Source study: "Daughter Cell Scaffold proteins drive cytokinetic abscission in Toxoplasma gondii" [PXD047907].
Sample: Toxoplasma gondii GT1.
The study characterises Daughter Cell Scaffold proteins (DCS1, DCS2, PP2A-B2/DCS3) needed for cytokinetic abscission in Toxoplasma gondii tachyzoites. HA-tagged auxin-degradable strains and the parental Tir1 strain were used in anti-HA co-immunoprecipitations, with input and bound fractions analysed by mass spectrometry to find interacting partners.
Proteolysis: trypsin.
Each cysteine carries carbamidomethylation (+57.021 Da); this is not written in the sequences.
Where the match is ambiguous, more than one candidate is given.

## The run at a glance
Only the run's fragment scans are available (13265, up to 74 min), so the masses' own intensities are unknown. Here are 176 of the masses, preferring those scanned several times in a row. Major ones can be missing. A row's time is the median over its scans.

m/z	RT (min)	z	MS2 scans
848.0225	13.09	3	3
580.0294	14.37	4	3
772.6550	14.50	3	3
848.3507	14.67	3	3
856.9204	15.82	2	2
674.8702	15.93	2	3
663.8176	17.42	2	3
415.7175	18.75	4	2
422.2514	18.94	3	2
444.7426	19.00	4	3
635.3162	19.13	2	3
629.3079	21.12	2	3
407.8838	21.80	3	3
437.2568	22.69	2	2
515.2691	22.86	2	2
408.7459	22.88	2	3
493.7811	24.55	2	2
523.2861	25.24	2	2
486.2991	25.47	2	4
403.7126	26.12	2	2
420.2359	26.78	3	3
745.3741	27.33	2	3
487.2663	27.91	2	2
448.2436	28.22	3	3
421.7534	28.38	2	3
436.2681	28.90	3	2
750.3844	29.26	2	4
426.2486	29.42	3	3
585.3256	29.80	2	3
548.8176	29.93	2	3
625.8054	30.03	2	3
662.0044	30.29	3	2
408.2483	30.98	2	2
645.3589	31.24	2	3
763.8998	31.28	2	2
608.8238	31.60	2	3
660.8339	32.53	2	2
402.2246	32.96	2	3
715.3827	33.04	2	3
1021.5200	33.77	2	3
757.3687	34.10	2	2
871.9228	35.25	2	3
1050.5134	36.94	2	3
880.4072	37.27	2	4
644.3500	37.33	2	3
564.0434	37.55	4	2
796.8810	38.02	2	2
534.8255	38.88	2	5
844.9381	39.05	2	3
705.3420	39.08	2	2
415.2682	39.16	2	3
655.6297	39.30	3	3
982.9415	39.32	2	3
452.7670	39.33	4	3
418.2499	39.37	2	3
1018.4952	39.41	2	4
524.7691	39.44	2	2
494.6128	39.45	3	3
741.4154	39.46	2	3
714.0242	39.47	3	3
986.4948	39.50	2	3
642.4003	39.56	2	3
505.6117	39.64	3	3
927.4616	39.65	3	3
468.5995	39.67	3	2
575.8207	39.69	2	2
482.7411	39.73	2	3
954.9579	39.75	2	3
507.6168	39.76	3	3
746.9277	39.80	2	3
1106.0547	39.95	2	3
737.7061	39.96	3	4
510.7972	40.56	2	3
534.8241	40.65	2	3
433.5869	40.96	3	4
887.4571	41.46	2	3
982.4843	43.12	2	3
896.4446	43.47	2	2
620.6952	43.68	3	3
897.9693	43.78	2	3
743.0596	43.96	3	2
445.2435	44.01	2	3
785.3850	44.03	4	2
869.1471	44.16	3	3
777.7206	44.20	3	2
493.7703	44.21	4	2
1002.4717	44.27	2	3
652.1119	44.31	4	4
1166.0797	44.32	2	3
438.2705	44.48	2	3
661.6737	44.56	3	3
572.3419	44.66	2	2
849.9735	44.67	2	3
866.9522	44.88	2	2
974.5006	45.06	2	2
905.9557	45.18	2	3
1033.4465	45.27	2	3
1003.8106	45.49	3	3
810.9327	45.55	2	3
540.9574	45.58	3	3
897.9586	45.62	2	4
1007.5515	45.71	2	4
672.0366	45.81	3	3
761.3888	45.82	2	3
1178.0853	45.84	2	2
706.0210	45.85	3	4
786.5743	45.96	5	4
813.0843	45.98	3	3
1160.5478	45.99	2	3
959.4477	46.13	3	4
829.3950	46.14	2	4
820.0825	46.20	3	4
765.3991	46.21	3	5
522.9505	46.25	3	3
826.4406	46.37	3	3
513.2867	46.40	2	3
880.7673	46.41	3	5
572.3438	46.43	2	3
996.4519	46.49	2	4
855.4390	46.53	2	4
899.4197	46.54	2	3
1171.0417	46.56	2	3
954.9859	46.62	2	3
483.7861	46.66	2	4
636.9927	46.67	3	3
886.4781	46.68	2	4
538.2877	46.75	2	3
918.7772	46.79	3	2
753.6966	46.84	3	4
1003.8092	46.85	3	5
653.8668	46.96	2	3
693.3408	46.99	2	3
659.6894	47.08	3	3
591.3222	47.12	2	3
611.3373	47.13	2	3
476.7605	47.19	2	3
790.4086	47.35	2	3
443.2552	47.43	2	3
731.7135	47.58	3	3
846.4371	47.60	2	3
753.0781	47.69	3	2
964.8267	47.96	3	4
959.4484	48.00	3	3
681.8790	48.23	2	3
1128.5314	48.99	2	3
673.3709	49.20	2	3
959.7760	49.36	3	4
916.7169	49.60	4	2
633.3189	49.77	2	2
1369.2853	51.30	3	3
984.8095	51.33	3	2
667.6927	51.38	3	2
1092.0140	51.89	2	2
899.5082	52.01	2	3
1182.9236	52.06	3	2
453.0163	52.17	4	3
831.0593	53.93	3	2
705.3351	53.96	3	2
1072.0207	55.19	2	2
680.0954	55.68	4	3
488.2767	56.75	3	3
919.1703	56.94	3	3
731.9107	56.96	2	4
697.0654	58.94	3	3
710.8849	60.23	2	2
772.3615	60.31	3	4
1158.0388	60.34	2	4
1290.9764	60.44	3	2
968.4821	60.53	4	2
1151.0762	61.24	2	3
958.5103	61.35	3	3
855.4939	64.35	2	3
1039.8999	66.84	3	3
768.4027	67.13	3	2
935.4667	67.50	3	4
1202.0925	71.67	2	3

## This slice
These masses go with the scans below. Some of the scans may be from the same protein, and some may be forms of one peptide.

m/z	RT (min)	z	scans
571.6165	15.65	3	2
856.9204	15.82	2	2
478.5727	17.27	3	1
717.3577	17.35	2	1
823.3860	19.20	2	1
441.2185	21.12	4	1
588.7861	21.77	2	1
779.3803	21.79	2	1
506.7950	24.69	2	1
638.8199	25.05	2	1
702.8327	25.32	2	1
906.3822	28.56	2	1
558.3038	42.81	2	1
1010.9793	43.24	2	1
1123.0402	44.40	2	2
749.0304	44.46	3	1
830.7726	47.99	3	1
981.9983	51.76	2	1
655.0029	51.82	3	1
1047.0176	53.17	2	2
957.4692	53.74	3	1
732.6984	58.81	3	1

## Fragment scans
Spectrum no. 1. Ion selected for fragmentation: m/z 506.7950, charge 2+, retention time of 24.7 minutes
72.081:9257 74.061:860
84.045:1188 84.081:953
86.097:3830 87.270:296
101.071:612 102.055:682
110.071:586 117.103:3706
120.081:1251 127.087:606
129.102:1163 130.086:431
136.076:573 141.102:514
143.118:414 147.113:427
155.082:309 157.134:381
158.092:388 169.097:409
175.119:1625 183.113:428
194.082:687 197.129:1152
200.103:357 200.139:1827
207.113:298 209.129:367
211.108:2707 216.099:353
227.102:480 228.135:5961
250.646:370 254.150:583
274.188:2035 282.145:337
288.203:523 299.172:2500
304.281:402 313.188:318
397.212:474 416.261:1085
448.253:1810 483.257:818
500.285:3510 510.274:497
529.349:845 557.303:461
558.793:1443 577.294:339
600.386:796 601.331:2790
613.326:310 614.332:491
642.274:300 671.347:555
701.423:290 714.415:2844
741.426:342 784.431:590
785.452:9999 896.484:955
Peak labels: 72.081 is imm V, 74.061 is imm T, 84.045 is imm E-18, 86.097 is imm L/I, 101.071 is imm Q, 102.055 is imm E, 158.092 is y1-17, 175.119 is y1, 200.103 is int QA, 200.139 is a2, 211.108 is b2-17, 227.102 is int PE, 228.135 is b2, 250.646 is y4^2, 274.188 is y2, 282.145 is b3-17, 299.172 is b3, 313.188 is int QAL, 448.253 is y8-18^2, 483.257 is y4-17, 500.285 is y4, 601.331 is y5, 714.415 is y6, 785.452 is y7, 896.484 is y8-17
Candidate: VQALTPEVR
ID confidence: 99%
Not ruled out: none
Source protein: Deoxyuridine 5'-triphosphate nucleotidohydrolase (TGGT1_233140, S7WJC8)

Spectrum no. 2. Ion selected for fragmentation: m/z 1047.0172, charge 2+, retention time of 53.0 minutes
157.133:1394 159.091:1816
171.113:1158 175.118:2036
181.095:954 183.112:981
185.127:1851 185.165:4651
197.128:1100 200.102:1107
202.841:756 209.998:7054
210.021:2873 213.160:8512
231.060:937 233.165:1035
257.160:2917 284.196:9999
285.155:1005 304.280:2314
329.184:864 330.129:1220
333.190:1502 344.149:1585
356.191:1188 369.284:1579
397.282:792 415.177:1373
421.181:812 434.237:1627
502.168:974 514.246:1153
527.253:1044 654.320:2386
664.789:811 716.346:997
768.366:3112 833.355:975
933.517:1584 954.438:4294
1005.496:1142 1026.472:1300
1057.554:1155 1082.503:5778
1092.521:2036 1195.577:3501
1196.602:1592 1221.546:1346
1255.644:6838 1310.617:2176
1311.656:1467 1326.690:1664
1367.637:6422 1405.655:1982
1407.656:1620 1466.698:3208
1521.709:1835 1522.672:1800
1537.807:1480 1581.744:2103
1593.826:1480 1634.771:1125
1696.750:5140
Peak labels: nothing assigned
Candidate: not identified

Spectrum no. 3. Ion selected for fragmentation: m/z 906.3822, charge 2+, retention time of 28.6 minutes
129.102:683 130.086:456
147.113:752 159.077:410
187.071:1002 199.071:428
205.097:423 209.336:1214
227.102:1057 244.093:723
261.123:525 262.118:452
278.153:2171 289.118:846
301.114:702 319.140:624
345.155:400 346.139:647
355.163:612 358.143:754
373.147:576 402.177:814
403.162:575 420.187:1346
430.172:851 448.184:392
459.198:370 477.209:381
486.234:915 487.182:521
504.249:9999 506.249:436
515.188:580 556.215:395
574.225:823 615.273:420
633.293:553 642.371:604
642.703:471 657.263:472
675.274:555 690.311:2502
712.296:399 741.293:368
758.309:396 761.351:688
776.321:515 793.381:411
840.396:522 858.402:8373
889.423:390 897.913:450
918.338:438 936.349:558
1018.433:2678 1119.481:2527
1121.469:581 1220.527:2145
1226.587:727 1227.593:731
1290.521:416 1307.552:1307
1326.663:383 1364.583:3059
Peak labels: 129.102 is y1-18, 130.086 is y1-17, 147.113 is y1, 159.077 is a2, 187.071 is b2, 205.097 is int GF, 227.102 is int EP, 244.093 is b3, 262.118 is int GGF, 278.153 is y2, 301.114 is b4, 319.140 is int GGFG, 355.163 is int PAGE, 358.143 is int PEM, 420.187 is a5, 430.172 is b5-18, 448.184 is b5, 486.234 is y4-18, 487.182 is int EPEM, 504.249 is y4, 574.225 is b7-18, 633.293 is y5, 675.274 is b8-18, 690.311 is y6, 761.351 is y7, 776.321 is b9-18, 840.396 is y8-18, 858.402 is y8, 936.349 is b10-18, 1018.433 is y9, 1119.481 is y10, 1220.527 is y11, 1307.552 is y12, 1364.583 is y13
Candidate: GEGGFGSTTCPAGEPEMK
ID confidence: 99%
Not ruled out: none
Source protein: Deoxyuridine 5'-triphosphate nucleotidohydrolase (TGGT1_233140, S7WJC8)

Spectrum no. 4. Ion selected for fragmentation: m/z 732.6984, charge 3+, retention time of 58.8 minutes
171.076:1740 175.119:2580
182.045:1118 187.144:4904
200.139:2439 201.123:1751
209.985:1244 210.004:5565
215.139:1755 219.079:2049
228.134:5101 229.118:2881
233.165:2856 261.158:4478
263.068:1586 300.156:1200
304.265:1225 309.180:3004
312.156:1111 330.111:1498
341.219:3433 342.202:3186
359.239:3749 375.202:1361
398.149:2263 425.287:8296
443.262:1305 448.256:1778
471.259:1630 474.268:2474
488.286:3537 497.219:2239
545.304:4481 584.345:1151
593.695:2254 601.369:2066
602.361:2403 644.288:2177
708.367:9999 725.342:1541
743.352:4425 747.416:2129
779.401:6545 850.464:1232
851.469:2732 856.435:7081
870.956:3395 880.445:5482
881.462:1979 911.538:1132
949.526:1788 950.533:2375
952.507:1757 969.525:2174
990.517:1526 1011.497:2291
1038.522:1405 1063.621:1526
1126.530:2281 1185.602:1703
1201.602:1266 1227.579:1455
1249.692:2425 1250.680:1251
Peak labels: 175.119 is y1, 300.156 is int DAL, 359.239 is y3, 398.149 is b3, 474.268 is y4, 497.219 is b4, 545.304 is y5, 644.288 is b5, 708.367 is y6, 725.342 is b6-18, 743.352 is b6, 779.401 is y7, 856.435 is b7, 880.445 is y8, 969.525 is b8, 1011.497 is y9, 1126.530 is y10, 1185.602 is b10, 1227.579 is y11
Candidate: EMHVFVILTDMTAYADALR
ID confidence: 99%
Not ruled out: none
Source protein: Vacuolar proton pump subunit B (TGGT1_219800, A0A125YPJ0)

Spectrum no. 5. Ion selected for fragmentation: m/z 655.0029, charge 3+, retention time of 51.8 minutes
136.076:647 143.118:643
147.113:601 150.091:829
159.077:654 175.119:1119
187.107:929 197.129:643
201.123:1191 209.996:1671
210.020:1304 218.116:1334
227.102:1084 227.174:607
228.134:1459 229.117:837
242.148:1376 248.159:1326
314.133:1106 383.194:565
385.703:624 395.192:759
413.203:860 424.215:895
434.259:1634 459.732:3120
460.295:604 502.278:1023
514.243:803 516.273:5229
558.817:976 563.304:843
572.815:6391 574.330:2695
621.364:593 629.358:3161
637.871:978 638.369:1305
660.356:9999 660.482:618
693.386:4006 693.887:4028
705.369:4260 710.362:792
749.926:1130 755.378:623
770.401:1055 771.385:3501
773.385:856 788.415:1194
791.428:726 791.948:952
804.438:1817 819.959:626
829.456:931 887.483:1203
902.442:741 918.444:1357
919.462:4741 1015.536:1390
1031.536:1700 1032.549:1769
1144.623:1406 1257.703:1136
Peak labels: 175.119 is y1, 574.330 is y5, 705.369 is y6, 755.378 is b7-18, 773.385 is b7, 804.438 is y7, 902.442 is y8-17, 919.462 is y8, 1032.549 is y9
Candidate: EMIQTGISAIDVMNSVVR
ID confidence: 90%
Not ruled out: none
Source protein: Vacuolar proton pump subunit B (TGGT1_219800, A0A125YPJ0)
Probable co-eluting peptide: VSSHWLHALLLQLTGAVQPESVTK [z=4] - 147.113 is y1, 187.107 is b2, 248.159 is y2, 434.259 is y4, 563.304 is y5, 660.356 is y6, 710.362 is b6, 788.415 is y7, 887.483 is y8, 1015.536 is y10, 1031.536 is b9, 1144.623 is b10, 1257.703 is b11

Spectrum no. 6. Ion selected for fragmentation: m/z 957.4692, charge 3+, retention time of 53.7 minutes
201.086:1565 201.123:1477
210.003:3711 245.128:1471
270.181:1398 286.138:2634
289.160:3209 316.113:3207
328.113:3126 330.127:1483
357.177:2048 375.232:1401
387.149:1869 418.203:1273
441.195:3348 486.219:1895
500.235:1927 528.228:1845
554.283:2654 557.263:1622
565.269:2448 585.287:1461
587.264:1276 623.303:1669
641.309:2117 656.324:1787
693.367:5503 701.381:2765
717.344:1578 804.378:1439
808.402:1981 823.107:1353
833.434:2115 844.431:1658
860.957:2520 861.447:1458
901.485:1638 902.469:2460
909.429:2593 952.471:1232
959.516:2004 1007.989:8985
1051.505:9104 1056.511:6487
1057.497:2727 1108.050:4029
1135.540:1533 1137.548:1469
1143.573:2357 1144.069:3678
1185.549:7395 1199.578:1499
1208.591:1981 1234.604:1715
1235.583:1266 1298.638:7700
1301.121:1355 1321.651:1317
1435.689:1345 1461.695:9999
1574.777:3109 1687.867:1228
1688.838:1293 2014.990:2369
Peak labels: 201.086 is int EA, 201.123 is int LS, 270.181 is b3, 286.138 is int VGE, 289.160 is y2, 316.113 is int GEE, 328.113 is int PDD, 330.127 is int EEA, 387.149 is int GEEA, 418.203 is y3, 441.195 is int PDDL, 554.283 is int PDDLL, 565.269 is y4, 585.287 is b6, 641.309 is y10-17^2, 656.324 is b7, 693.367 is y5, 717.344 is int PDDLLY, 808.402 is y6, 844.431 is y13^2, 909.429 is y7, 1007.989 is y16^2, 1051.505 is y17^2, 1056.511 is y8, 1108.050 is y18^2, 1143.573 is y19^2, 1144.069 is y19^2 iso1, 1185.549 is y9, 1199.578 is y20-17^2, 1298.638 is y10, 1301.121 is y22^2, 1461.695 is y11, 1574.777 is y12, 1687.867 is y13, 2014.990 is y16
Candidate: AVVGEEALSPDDLLYLEFTDKFENR
ID confidence: 99%
Not ruled out: none
Source protein: Vacuolar proton pump subunit B (TGGT1_219800, A0A125YPJ0)

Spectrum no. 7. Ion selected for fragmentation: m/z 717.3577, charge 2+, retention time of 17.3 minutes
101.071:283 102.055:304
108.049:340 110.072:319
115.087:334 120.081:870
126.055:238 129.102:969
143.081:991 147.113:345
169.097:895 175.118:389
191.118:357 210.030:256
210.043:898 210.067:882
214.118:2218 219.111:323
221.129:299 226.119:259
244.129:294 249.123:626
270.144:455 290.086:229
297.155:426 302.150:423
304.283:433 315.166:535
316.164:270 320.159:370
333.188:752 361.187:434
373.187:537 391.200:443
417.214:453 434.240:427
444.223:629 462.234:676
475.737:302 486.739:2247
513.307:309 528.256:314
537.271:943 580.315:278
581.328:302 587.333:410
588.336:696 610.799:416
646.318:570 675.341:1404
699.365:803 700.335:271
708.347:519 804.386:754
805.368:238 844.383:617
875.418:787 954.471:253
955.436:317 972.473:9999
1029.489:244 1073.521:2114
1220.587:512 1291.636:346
Peak labels: 102.055 is imm E, 115.087 is a2, 120.081 is imm F, 129.102 is y1-18, 143.081 is b2, 147.113 is y1, 169.097 is int PA, 191.118 is int AF-28, 214.118 is b3, 219.111 is int AF, 221.129 is int FT-28, 249.123 is int FT, 270.144 is int TPA, 302.150 is int AFT-18, 320.159 is int AFT, 361.187 is b4, 391.200 is int AAFT, 417.214 is int AFTP, 434.240 is a5, 444.223 is b5-18, 462.234 is b5, 486.739 is y9^2, 528.256 is y10-18^2, 610.799 is y11^2, 646.318 is y12^2, 675.341 is y6, 708.347 is p-18^2, 804.386 is y7, 875.418 is y8, 954.471 is y9-18, 972.473 is y9, 1073.521 is y10, 1220.587 is y11, 1291.636 is y12
Candidate: AAAFTPAEGGEREK
ID confidence: 99%
Not ruled out: none
Source protein: Deoxyuridine 5'-triphosphate nucleotidohydrolase (TGGT1_233140, S7WJC8)

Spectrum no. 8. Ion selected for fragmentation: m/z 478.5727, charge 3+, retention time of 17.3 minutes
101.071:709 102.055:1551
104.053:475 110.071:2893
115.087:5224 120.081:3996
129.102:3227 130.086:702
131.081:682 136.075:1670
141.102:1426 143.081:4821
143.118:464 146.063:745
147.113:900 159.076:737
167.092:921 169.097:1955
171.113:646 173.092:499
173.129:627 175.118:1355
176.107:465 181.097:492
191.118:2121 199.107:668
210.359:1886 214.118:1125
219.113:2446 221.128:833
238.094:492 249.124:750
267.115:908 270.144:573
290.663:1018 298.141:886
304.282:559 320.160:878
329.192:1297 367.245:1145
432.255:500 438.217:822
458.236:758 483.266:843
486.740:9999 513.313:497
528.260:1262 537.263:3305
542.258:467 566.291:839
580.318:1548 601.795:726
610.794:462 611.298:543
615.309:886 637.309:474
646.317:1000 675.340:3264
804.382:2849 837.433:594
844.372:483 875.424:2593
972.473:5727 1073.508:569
Same neutral mass as scan 7, in a different charge state and at about the same time. The peaks in common include scan 7's y1, y6, y7, y8, y9, y9^2, y11^2 and y12^2.
Peak labels: 102.055 is imm E, 115.087 is a2, 120.081 is imm F, 129.102 is y1-18, 130.086 is y1-17, 141.102 is int PA-28, 143.081 is b2, 147.113 is y1, 169.097 is int PA, 171.113 is int TP-28, 181.097 is int TP-18, 191.118 is int AF-28, 199.107 is int TP, 214.118 is b3, 219.113 is int AF, 221.128 is int FT-28, 249.124 is int FT, 270.144 is int TPA, 298.141 is int PAE, 320.160 is int AFT, 432.255 is y3, 438.217 is y8^2, 486.740 is y9^2, 528.260 is y10-18^2, 537.263 is y10^2, 601.795 is y11-18^2, 610.794 is y11^2, 611.298 is y11^2 iso1, 637.309 is y12-18^2, 646.317 is y12^2, 675.340 is y6, 804.382 is y7, 875.424 is y8, 972.473 is y9
Candidate: AAAFTPAEGGEREK
ID confidence: 99%
Not ruled out: none
Source protein: Deoxyuridine 5'-triphosphate nucleotidohydrolase (TGGT1_233140, S7WJC8)

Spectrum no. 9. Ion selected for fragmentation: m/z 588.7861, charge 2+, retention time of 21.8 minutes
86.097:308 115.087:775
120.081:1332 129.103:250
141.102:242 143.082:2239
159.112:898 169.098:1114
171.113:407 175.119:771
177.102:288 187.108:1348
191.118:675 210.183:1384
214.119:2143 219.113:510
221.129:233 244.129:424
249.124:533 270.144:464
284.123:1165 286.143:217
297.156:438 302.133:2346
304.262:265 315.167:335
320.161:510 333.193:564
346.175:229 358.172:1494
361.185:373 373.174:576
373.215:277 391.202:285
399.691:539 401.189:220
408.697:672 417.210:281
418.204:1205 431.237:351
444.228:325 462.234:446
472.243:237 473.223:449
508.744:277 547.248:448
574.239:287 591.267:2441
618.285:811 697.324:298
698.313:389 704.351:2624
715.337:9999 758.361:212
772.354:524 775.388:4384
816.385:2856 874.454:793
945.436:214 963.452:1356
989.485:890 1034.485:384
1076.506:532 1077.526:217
Against scan 8, this peptide measures about 257.14 Da lighter. Recurring here: that scan's b2 and b3. Moved by the same mass: scan 8's y3 to 175.119 (y1 here), y6 to 418.204 (y4 here), y7 to 547.248 (y5 here), y8 to 618.285 (y6 here), y9 to 715.337 (y7 here).
Peak labels: 115.087 is a2, 120.081 is imm F, 141.102 is int PA-28, 143.082 is b2, 169.098 is int PA, 175.119 is y1, 191.118 is int AF-28, 214.119 is b3, 219.113 is int AF, 221.129 is int FT-28, 249.124 is int FT, 270.144 is int TPA, 320.161 is int AFT, 333.193 is a4, 346.175 is int FTP, 358.172 is y7^2, 361.185 is b4, 399.691 is y8-18^2, 408.697 is y8^2, 417.210 is int AFTP, 418.204 is y4, 444.228 is b5-18, 462.234 is b5, 473.223 is y9-18^2, 508.744 is y10-18^2, 547.248 is y5, 618.285 is y6, 697.324 is y7-18, 698.313 is y7-17, 715.337 is y7, 816.385 is b9, 945.436 is y9-18, 963.452 is y9, 1034.485 is y10
Candidate: AAAFTPAEGGER
ID confidence: 99%
Not ruled out: none
Source protein: Deoxyuridine 5'-triphosphate nucleotidohydrolase (TGGT1_233140, S7WJC8)

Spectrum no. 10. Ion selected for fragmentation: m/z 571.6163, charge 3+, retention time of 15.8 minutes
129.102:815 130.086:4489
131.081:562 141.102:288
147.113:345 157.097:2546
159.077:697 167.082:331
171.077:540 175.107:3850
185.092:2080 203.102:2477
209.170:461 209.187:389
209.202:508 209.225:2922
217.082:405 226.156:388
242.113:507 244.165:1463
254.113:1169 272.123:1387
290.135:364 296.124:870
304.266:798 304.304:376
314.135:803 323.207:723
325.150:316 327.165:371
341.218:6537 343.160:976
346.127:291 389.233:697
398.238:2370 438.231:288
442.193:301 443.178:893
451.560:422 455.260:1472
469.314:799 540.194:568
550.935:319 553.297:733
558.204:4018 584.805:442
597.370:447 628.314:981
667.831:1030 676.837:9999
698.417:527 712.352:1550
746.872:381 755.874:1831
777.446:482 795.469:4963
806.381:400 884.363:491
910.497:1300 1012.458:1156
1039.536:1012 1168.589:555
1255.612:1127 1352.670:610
Peak labels: 129.102 is y1-18, 130.086 is y1-17, 131.081 is int SA-28, 147.113 is y1, 159.077 is int SA, 175.107 is a2, 185.092 is b2-18, 203.102 is b2, 217.082 is int SE, 226.156 is y2-18, 244.165 is y2, 272.123 is b3-18, 290.135 is b3, 296.124 is int PSE-18, 314.135 is int PSE, 323.207 is y3-18, 327.165 is int PTQ, 341.218 is y3, 343.160 is b4-18, 346.127 is int SEE, 389.233 is y7-18^2, 398.238 is y7^2, 442.193 is int DPTQ, 443.178 is int PSEE, 455.260 is int PTQK, 469.314 is y4, 558.204 is int PSEED, 584.805 is y10^2, 597.370 is y5, 628.314 is y11^2, 667.831 is y12-18^2, 676.837 is y12^2, 698.417 is y6, 712.352 is y13^2, 746.872 is y14-18^2, 755.874 is y14^2, 795.469 is y7, 806.381 is y15^2, 910.497 is y8, 1039.536 is y9, 1168.589 is y10, 1255.612 is y11, 1352.670 is y12
Candidate: TTSAPSEEDPTQKPPK
ID confidence: 99%
Not ruled out: none
Source protein: Uncharacterized protein (TGGT1_214950, A0A125YG17)

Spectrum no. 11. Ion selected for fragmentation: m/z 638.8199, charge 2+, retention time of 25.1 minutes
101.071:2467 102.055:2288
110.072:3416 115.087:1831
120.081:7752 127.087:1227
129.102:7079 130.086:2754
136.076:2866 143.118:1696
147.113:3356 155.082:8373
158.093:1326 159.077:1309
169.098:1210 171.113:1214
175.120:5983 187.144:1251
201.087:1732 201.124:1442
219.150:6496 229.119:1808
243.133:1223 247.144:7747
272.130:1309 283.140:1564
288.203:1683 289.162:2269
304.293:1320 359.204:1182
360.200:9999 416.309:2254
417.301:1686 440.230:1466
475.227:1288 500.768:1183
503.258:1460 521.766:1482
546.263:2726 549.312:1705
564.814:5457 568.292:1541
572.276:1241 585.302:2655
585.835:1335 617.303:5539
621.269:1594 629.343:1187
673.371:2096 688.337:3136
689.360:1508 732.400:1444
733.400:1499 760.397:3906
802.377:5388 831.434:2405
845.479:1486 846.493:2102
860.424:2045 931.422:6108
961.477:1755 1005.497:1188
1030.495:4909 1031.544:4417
Peak labels: 102.055 is imm E, 120.081 is imm F, 158.093 is y1-17, 175.120 is y1, 201.124 is int VE-28, 219.150 is a2, 229.119 is int VE, 247.144 is b2, 289.162 is y2, 360.200 is y3, 475.227 is y4, 546.263 is y5, 572.276 is b5-17, 617.303 is y6, 688.337 is y7, 802.377 is y8, 931.422 is y9, 1030.495 is y10
Candidate: VFVENAAADANR
ID confidence: 99%
Not ruled out: none
Source protein: Transducin beta-like protein TBL1 (TGGT1_309140, S7W7K9)

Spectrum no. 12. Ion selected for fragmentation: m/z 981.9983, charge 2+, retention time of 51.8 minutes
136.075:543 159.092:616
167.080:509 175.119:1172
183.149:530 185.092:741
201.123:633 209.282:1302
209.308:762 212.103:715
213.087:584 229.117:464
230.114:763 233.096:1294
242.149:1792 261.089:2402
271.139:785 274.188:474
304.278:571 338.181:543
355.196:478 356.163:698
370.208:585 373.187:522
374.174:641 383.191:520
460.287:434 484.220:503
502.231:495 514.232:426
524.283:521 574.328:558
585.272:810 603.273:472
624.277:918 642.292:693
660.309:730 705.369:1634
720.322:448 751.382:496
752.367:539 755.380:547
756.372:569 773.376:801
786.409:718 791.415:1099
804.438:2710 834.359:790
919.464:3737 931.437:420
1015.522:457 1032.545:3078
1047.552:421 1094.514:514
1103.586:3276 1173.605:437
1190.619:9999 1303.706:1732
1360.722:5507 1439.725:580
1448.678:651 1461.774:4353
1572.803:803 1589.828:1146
Same neutral mass as scan 5, at another charge and at about the same time. Shared peaks include scan 5's y1, y5, y6, y7, y8 and y9.
Peak labels: 175.119 is y1, 201.123 is int IS, 212.103 is int QT-18, 229.117 is int ID, 230.114 is int QT, 233.096 is a2, 242.149 is int IQ, 261.089 is b2, 274.188 is y2, 356.163 is b3-18, 373.187 is int MIQ, 374.174 is b3, 460.287 is y4, 484.220 is b4-18, 502.231 is b4, 574.328 is y5, 585.272 is b5-18, 603.273 is b5, 642.292 is b6-18, 705.369 is y6, 755.380 is b7-18, 786.409 is y15-18^2, 804.438 is y7, 919.464 is y8, 1015.522 is y9-17, 1032.545 is y9, 1103.586 is y10, 1190.619 is y11, 1303.706 is y12, 1360.722 is y13, 1461.774 is y14, 1572.803 is y15-17, 1589.828 is y15
Candidate: EMIQTGISAIDVMNSVVR
ID confidence: 99%
Not ruled out: none
Source protein: Vacuolar proton pump subunit B (TGGT1_219800, A0A125YPJ0)

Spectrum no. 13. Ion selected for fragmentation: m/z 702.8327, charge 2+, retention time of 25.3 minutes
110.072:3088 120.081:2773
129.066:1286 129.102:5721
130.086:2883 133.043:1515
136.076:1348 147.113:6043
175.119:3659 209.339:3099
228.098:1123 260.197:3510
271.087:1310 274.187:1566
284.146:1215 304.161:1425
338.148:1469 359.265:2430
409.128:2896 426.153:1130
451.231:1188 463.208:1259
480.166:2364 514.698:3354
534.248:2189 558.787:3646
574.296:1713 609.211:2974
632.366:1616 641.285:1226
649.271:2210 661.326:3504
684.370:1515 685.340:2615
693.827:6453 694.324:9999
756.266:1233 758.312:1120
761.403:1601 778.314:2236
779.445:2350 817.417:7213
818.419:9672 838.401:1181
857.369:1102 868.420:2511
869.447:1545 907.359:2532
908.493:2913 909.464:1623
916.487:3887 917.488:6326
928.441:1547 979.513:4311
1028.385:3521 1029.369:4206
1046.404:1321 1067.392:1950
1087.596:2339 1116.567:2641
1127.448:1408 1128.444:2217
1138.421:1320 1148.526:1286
Peak labels: 110.072 is imm H, 120.081 is imm F, 129.102 is y1-18, 130.086 is y1-17, 133.043 is imm C(cam), 147.113 is y1, 260.197 is y2, 271.087 is b2-18, 338.148 is int HAE, 359.265 is y3, 409.128 is b3-17, 426.153 is b3, 480.166 is b4-17, 514.698 is b9-18^2, 558.787 is y10^2, 609.211 is b5-17, 632.366 is y6, 693.827 is p-18^2, 694.324 is p-17^2, 979.513 is y9, 1028.385 is b9-18, 1029.369 is b9-17, 1046.404 is b9, 1116.567 is y10, 1127.448 is b10-18, 1128.444 is b10-17
Candidate: QCHAEFTGDVLK
ID confidence: 99%
Not ruled out: none
Source protein: Vacuolar proton pump subunit B (TGGT1_219800, A0A125YPJ0)
Probable co-eluting peptide: GSTAGLVGVSPSSQR [z=2] - 175.119 is y1, 574.296 is y5, 661.326 is y6, 817.417 is y8, 916.487 is y9

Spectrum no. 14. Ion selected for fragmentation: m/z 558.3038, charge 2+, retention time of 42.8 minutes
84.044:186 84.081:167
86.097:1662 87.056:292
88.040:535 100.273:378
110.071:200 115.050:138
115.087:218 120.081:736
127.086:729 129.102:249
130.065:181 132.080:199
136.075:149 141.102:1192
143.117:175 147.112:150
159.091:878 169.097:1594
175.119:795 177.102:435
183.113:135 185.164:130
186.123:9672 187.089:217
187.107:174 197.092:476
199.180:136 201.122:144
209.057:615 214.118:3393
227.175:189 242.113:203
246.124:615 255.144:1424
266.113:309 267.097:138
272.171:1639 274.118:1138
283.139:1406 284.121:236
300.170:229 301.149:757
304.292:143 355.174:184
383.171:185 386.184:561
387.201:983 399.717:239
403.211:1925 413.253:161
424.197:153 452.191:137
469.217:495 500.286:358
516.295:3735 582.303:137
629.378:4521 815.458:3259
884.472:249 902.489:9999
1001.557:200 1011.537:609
Peak labels: 86.097 is imm L/I, 87.056 is a1, 159.091 is imm W, 169.097 is int VS-18, 175.119 is y1, 186.123 is a2, 187.107 is int VS, 197.092 is b2-17, 199.180 is int LI-28, 214.118 is b2, 227.175 is int LI, 246.124 is int SW-28, 255.144 is y2-17, 272.171 is y2, 274.118 is int SW, 283.139 is b3-18, 284.121 is b3-17, 300.170 is int WL, 301.149 is b3, 386.184 is y3-17, 387.201 is int SWL, 399.717 is y6-17^2, 403.211 is y3, 413.253 is int WLI, 469.217 is b4-18, 500.286 is int SWLI, 516.295 is y4, 582.303 is b5-18, 629.378 is y5, 815.458 is y6, 884.472 is y7-18, 902.489 is y7, 1001.557 is y8
Candidate: NVSWLIMPR
ID confidence: 99%
Not ruled out: none
Source protein: Deoxyuridine 5'-triphosphate nucleotidohydrolase (TGGT1_233140, S7WJC8)

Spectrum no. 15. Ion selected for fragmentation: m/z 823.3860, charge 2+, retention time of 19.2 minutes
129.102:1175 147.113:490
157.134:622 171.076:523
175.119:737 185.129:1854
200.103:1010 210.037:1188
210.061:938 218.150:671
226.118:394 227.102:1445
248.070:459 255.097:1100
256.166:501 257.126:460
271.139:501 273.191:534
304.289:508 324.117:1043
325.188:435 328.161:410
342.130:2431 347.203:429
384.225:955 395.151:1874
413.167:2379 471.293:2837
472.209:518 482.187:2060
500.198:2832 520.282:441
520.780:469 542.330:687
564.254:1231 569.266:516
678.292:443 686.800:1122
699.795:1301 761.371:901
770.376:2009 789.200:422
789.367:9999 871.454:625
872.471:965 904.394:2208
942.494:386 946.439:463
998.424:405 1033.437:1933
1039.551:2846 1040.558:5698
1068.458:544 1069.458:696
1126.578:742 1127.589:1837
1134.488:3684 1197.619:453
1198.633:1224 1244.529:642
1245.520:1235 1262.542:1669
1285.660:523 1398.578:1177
Peak labels: 157.134 is a2, 175.119 is y1, 185.129 is b2, 256.166 is b3, 271.139 is int AAQ, 324.117 is int EDP-18, 328.161 is int AQQ, 342.130 is int EDP, 347.203 is y3, 384.225 is b4, 564.254 is y5, 686.800 is y12-18^2, 789.367 is y7, 904.394 is y8, 1033.437 is y9, 1134.488 is y10, 1244.529 is y11-18, 1245.520 is y11-17, 1262.542 is y11
Candidate: LAAQQTEDPQGCTAR
ID confidence: 99%
Not ruled out: none
Source protein: Metallo-beta-lactamase domain-containing protein (TGGT1_246960, S7V1C7)

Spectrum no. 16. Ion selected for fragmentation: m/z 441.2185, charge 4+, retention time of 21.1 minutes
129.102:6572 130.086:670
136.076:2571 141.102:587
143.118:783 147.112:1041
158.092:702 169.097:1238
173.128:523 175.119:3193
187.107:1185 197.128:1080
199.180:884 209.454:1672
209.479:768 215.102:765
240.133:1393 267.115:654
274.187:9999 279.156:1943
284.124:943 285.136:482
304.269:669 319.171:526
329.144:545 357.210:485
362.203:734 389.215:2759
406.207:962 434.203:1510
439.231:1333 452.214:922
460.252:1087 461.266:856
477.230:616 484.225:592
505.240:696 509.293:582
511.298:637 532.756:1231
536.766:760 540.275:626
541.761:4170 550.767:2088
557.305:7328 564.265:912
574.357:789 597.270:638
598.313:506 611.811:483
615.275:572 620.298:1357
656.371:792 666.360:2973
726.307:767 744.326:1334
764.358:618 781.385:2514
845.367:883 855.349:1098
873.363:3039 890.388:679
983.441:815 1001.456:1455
Peak labels: nothing assigned
Candidate: unknown

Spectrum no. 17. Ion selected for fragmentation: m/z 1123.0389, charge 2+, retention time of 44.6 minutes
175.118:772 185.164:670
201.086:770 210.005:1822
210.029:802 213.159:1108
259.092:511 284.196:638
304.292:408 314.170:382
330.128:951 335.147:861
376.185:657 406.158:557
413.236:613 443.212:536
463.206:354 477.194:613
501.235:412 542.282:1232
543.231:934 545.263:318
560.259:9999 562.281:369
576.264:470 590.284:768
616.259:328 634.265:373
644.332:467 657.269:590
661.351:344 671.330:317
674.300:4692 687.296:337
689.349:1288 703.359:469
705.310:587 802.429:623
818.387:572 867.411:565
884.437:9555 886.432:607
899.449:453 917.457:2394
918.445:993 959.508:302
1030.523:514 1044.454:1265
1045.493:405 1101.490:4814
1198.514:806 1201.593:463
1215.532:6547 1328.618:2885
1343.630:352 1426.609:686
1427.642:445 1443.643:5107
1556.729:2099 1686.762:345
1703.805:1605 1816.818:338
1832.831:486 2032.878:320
Peak labels: 175.118 is y1, 185.164 is a2, 201.086 is int AE, 213.159 is b2, 259.092 is int EE, 284.196 is b3, 314.170 is int LAE, 330.128 is int AEE, 335.147 is y2, 376.185 is int FLD, 406.158 is int EEF, 413.236 is b4, 443.212 is int LAEE, 463.206 is y3, 477.194 is int AEEF, 542.282 is b5, 543.231 is y4-17, 560.259 is y4, 657.269 is y5-17, 661.351 is a6, 671.330 is b6-18, 674.300 is y5, 689.349 is b6, 802.429 is b7, 867.411 is y7-17, 884.437 is y7, 899.449 is b8-18, 917.457 is b8, 1044.454 is y8, 1101.490 is y9, 1198.514 is y10-17, 1201.593 is b11, 1215.532 is y10, 1328.618 is y11, 1343.630 is b12-18, 1426.609 is y12-17, 1443.643 is y12, 1556.729 is y13, 1686.762 is y14-17, 1703.805 is y14, 1832.831 is y15
Candidate: VLAEEFLDINGCPINPQCR
ID confidence: 99%
Not ruled out: none
Source protein: Vacuolar proton pump subunit B (TGGT1_219800, A0A125YPJ0)

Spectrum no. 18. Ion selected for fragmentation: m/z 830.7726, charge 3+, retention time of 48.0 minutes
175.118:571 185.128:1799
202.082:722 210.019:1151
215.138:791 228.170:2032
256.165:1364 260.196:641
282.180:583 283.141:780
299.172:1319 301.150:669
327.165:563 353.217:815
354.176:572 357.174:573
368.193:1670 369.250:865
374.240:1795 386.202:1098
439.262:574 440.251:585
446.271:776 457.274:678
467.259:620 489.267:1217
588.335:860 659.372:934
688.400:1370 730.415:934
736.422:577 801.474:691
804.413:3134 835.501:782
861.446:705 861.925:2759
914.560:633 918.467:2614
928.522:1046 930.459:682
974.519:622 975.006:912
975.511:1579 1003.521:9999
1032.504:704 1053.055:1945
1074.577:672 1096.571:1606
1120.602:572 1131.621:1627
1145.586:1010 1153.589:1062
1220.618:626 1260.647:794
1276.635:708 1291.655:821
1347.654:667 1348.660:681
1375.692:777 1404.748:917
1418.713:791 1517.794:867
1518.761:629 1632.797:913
Peak labels: 185.128 is b2, 202.082 is int NS, 260.196 is y2, 283.141 is int NSV-18, 299.172 is b3, 301.150 is int NSV, 357.174 is int IDAG, 368.193 is b4-18, 374.240 is y3, 386.202 is b4, 467.259 is b5-18, 489.267 is y4, 588.335 is y5, 659.372 is y6, 730.415 is y7, 804.413 is y15^2, 861.446 is y8, 861.925 is y16^2, 918.467 is y17^2, 975.006 is y18^2, 975.511 is y18^2 iso1, 1003.521 is y19^2, 1053.055 is y20^2, 1096.571 is y21^2, 1153.589 is y22^2, 1518.761 is y14-18
Candidate: LANSVGLIDAGYRGEIMAAVDNIK
ID confidence: 99%
Not ruled out: none
Source protein: Deoxyuridine 5'-triphosphate nucleotidohydrolase (TGGT1_233140, S7WJC8)

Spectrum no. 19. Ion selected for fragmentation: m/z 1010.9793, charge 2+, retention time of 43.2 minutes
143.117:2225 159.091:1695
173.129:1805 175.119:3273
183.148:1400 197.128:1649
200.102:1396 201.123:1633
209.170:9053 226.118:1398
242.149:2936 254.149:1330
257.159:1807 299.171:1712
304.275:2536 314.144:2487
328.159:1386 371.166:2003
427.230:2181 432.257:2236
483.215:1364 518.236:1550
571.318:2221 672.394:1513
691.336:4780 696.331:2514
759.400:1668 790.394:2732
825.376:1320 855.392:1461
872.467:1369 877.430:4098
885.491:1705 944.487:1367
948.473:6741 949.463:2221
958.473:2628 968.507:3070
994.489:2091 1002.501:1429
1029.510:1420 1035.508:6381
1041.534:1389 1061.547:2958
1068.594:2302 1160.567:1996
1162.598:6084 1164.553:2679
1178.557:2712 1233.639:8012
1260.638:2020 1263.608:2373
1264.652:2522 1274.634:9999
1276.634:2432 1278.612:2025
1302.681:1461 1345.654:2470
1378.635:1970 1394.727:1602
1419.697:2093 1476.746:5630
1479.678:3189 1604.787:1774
Peak labels: 159.091 is imm W, 175.119 is y1, 242.149 is b2, 696.331 is y6, 825.376 is y7, 1035.508 is y9, 1164.553 is y10, 1263.608 is y11, 1378.635 is y12, 1479.678 is y13
Candidate: LQNWTDVEPLEASESFR
ID confidence: 98%
Not ruled out: none
Source protein: GNL3L/Grn1 GTPase (TGGT1_203490, S7UUZ9)

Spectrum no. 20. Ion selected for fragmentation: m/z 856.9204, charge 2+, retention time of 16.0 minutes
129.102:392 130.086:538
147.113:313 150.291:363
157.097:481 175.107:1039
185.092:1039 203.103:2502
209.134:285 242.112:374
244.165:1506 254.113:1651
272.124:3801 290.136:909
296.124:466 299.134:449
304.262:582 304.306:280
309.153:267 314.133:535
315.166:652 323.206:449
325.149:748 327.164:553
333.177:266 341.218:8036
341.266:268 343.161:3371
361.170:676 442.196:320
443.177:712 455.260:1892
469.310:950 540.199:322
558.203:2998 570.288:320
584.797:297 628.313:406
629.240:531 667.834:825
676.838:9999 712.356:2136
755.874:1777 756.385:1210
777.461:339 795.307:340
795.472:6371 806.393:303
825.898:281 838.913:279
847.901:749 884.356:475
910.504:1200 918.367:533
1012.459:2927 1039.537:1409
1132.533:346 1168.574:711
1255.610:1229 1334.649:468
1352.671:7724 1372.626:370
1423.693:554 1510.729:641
Same neutral mass as scan 10, at another charge and at about the same time. The peaks in common include scan 10's y10^2, y11, y11^2, y12, y12^2, y13^2, y14^2 and y15^2.
Peak labels: 129.102 is y1-18, 130.086 is y1-17, 147.113 is y1, 175.107 is a2, 185.092 is b2-18, 203.103 is b2, 244.165 is y2, 272.124 is b3-18, 290.136 is b3, 296.124 is int PSE-18, 309.153 is int PTQ-18, 314.133 is int PSE, 323.206 is y3-18, 327.164 is int PTQ, 333.177 is a4, 341.218 is y3, 343.161 is b4-18, 361.170 is b4, 442.196 is int DPTQ, 443.177 is int PSEE, 455.260 is int PTQK, 469.310 is y4, 558.203 is int PSEED, 584.797 is y10^2, 628.313 is y11^2, 667.834 is y12-18^2, 676.838 is y12^2, 712.356 is y13^2, 755.874 is y14^2, 777.461 is y7-18, 795.472 is y7, 806.393 is y15^2, 847.901 is p-18^2, 910.504 is y8, 918.367 is b9, 1039.537 is y9, 1168.574 is y10, 1255.610 is y11, 1334.649 is y12-18, 1352.671 is y12, 1372.626 is b13, 1423.693 is y13, 1510.729 is y14
Candidate: TTSAPSEEDPTQKPPK
ID confidence: 99%
Not ruled out: none
Source protein: Uncharacterized protein (TGGT1_214950, A0A125YG17)

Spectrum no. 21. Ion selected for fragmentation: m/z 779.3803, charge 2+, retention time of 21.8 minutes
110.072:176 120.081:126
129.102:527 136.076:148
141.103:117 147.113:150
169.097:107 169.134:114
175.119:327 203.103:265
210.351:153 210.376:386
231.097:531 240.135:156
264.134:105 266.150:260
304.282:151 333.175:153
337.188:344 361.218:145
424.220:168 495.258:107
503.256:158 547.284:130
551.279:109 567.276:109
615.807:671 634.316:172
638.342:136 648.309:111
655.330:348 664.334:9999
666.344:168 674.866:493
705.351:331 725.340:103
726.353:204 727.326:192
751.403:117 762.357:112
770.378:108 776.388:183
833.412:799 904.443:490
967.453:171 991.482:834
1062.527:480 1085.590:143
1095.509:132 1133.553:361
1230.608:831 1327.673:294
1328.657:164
Peak labels: 141.103 is int PA-28, 169.097 is int PA, 175.119 is y1, 203.103 is a2, 231.097 is b2, 240.135 is int PAA, 266.150 is int PPA, 337.188 is int PPAA, 361.218 is y3, 424.220 is int PPAAS, 495.258 is int PPAASA, 547.284 is y5, 567.276 is b6, 615.807 is y14^2, 634.316 is y6, 655.330 is y15-18^2, 664.334 is y15^2, 705.351 is y7, 725.340 is b8, 770.378 is p-18^2, 776.388 is y8, 833.412 is y9, 904.443 is y10, 991.482 is y11, 1062.527 is y12, 1133.553 is y13, 1230.608 is y14
Candidate: TEPPAASAGAASGEVSR
ID confidence: 99%
Not ruled out: none
Source protein: GNL3L/Grn1 GTPase (TGGT1_203490, S7UUZ9)

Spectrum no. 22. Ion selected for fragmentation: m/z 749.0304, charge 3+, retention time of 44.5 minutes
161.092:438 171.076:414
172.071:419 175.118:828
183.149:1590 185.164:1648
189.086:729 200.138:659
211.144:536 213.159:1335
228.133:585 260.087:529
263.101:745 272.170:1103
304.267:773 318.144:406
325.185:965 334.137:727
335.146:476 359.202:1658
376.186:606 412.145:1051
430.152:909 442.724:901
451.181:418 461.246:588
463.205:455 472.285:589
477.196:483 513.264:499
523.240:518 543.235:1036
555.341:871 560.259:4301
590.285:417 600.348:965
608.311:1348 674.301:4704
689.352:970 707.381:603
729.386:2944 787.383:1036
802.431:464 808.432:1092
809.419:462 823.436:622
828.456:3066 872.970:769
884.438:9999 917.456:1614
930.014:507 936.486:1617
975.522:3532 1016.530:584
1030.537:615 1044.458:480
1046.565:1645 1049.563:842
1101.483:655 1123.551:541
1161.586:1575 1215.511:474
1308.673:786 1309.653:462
Same neutral mass as scan 17, in a different charge state and at about the same time. The peaks in common include scan 17's y1, y2, y3, y4, y5, y7, y8 and y9.
Peak labels: 172.071 is int NG, 175.118 is y1, 183.149 is int PI-28, 185.164 is a2, 200.138 is int IN-28, 211.144 is int PI, 213.159 is b2, 228.133 is int IN, 325.185 is int PIN, 335.146 is y2, 376.186 is int FLD, 442.724 is y7^2, 463.205 is y3, 477.196 is int AEEF, 543.235 is y4-17, 560.259 is y4, 674.301 is y5, 689.352 is b6, 787.383 is y6, 802.431 is b7, 884.438 is y7, 917.456 is b8, 1030.537 is b9, 1044.458 is y8, 1101.483 is y9
Candidate: VLAEEFLDINGCPINPQCR
ID confidence: 99%
Not ruled out: none
Source protein: Vacuolar proton pump subunit B (TGGT1_219800, A0A125YPJ0)

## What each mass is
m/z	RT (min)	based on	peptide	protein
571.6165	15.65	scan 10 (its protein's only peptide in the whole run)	TTSAPSEEDPTQKPPK	Uncharacterized protein (A0A125YG17) (rests on one peptide)
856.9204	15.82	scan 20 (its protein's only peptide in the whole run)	TTSAPSEEDPTQKPPK	Uncharacterized protein (A0A125YG17) (rests on one peptide)
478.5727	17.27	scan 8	AAAFTPAEGGEREK	Deoxyuridine 5'-triphosphate nucleotidohydrolase (S7WJC8)
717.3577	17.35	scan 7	AAAFTPAEGGEREK	Deoxyuridine 5'-triphosphate nucleotidohydrolase (S7WJC8)
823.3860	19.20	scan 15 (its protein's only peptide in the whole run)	LAAQQTEDPQGCTAR	Metallo-beta-lactamase domain-containing protein (S7V1C7) (rests on one peptide)
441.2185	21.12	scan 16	no label	-
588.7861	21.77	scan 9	AAAFTPAEGGER	Deoxyuridine 5'-triphosphate nucleotidohydrolase (S7WJC8)
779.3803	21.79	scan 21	TEPPAASAGAASGEVSR	GNL3L/Grn1 GTPase (S7UUZ9)
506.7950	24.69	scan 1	VQALTPEVR	Deoxyuridine 5'-triphosphate nucleotidohydrolase (S7WJC8)
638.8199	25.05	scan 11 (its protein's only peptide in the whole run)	VFVENAAADANR	Transducin beta-like protein TBL1 (S7W7K9) (rests on one peptide)
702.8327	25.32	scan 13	QCHAEFTGDVLK	Vacuolar proton pump subunit B (A0A125YPJ0)
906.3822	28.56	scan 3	GEGGFGSTTCPAGEPEMK	Deoxyuridine 5'-triphosphate nucleotidohydrolase (S7WJC8)
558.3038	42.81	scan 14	NVSWLIMPR	Deoxyuridine 5'-triphosphate nucleotidohydrolase (S7WJC8)
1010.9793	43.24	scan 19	LQNWTDVEPLEASESFR	GNL3L/Grn1 GTPase (S7UUZ9)
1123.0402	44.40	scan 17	VLAEEFLDINGCPINPQCR	Vacuolar proton pump subunit B (A0A125YPJ0)
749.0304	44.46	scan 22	VLAEEFLDINGCPINPQCR	Vacuolar proton pump subunit B (A0A125YPJ0)
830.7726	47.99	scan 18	LANSVGLIDAGYRGEIMAAVDNIK	Deoxyuridine 5'-triphosphate nucleotidohydrolase (S7WJC8)
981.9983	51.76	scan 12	EMIQTGISAIDVMNSVVR	Vacuolar proton pump subunit B (A0A125YPJ0)
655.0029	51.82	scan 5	EMIQTGISAIDVMNSVVR	Vacuolar proton pump subunit B (A0A125YPJ0)
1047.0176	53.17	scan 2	no label	-
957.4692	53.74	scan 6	AVVGEEALSPDDLLYLEFTDKFENR	Vacuolar proton pump subunit B (A0A125YPJ0)
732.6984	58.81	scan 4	EMHVFVILTDMTAYADALR	Vacuolar proton pump subunit B (A0A125YPJ0)

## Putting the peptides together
- Scans 1, 3, 7, 8, 9, 14 and 18: 6 peptides of Deoxyuridine 5'-triphosphate nucleotidohydrolase (TGGT1_233140, S7WJC8). These scans cover residues 5-13, 53-75, 85-108 and 145-162 of its 170 residues.
- Scans 4, 5, 6, 12, 13, 17 and 22: 5 peptides of Vacuolar proton pump subunit B (TGGT1_219800, A0A125YPJ0). These scans cover residues 92-103, 128-146, 151-168, 272-290 and 419-443 of its 505 residues.
- Scans 19 and 21: 2 peptides of GNL3L/Grn1 GTPase (TGGT1_203490, S7UUZ9). These scans cover residues 265-281 and 623-639 of its 701 residues.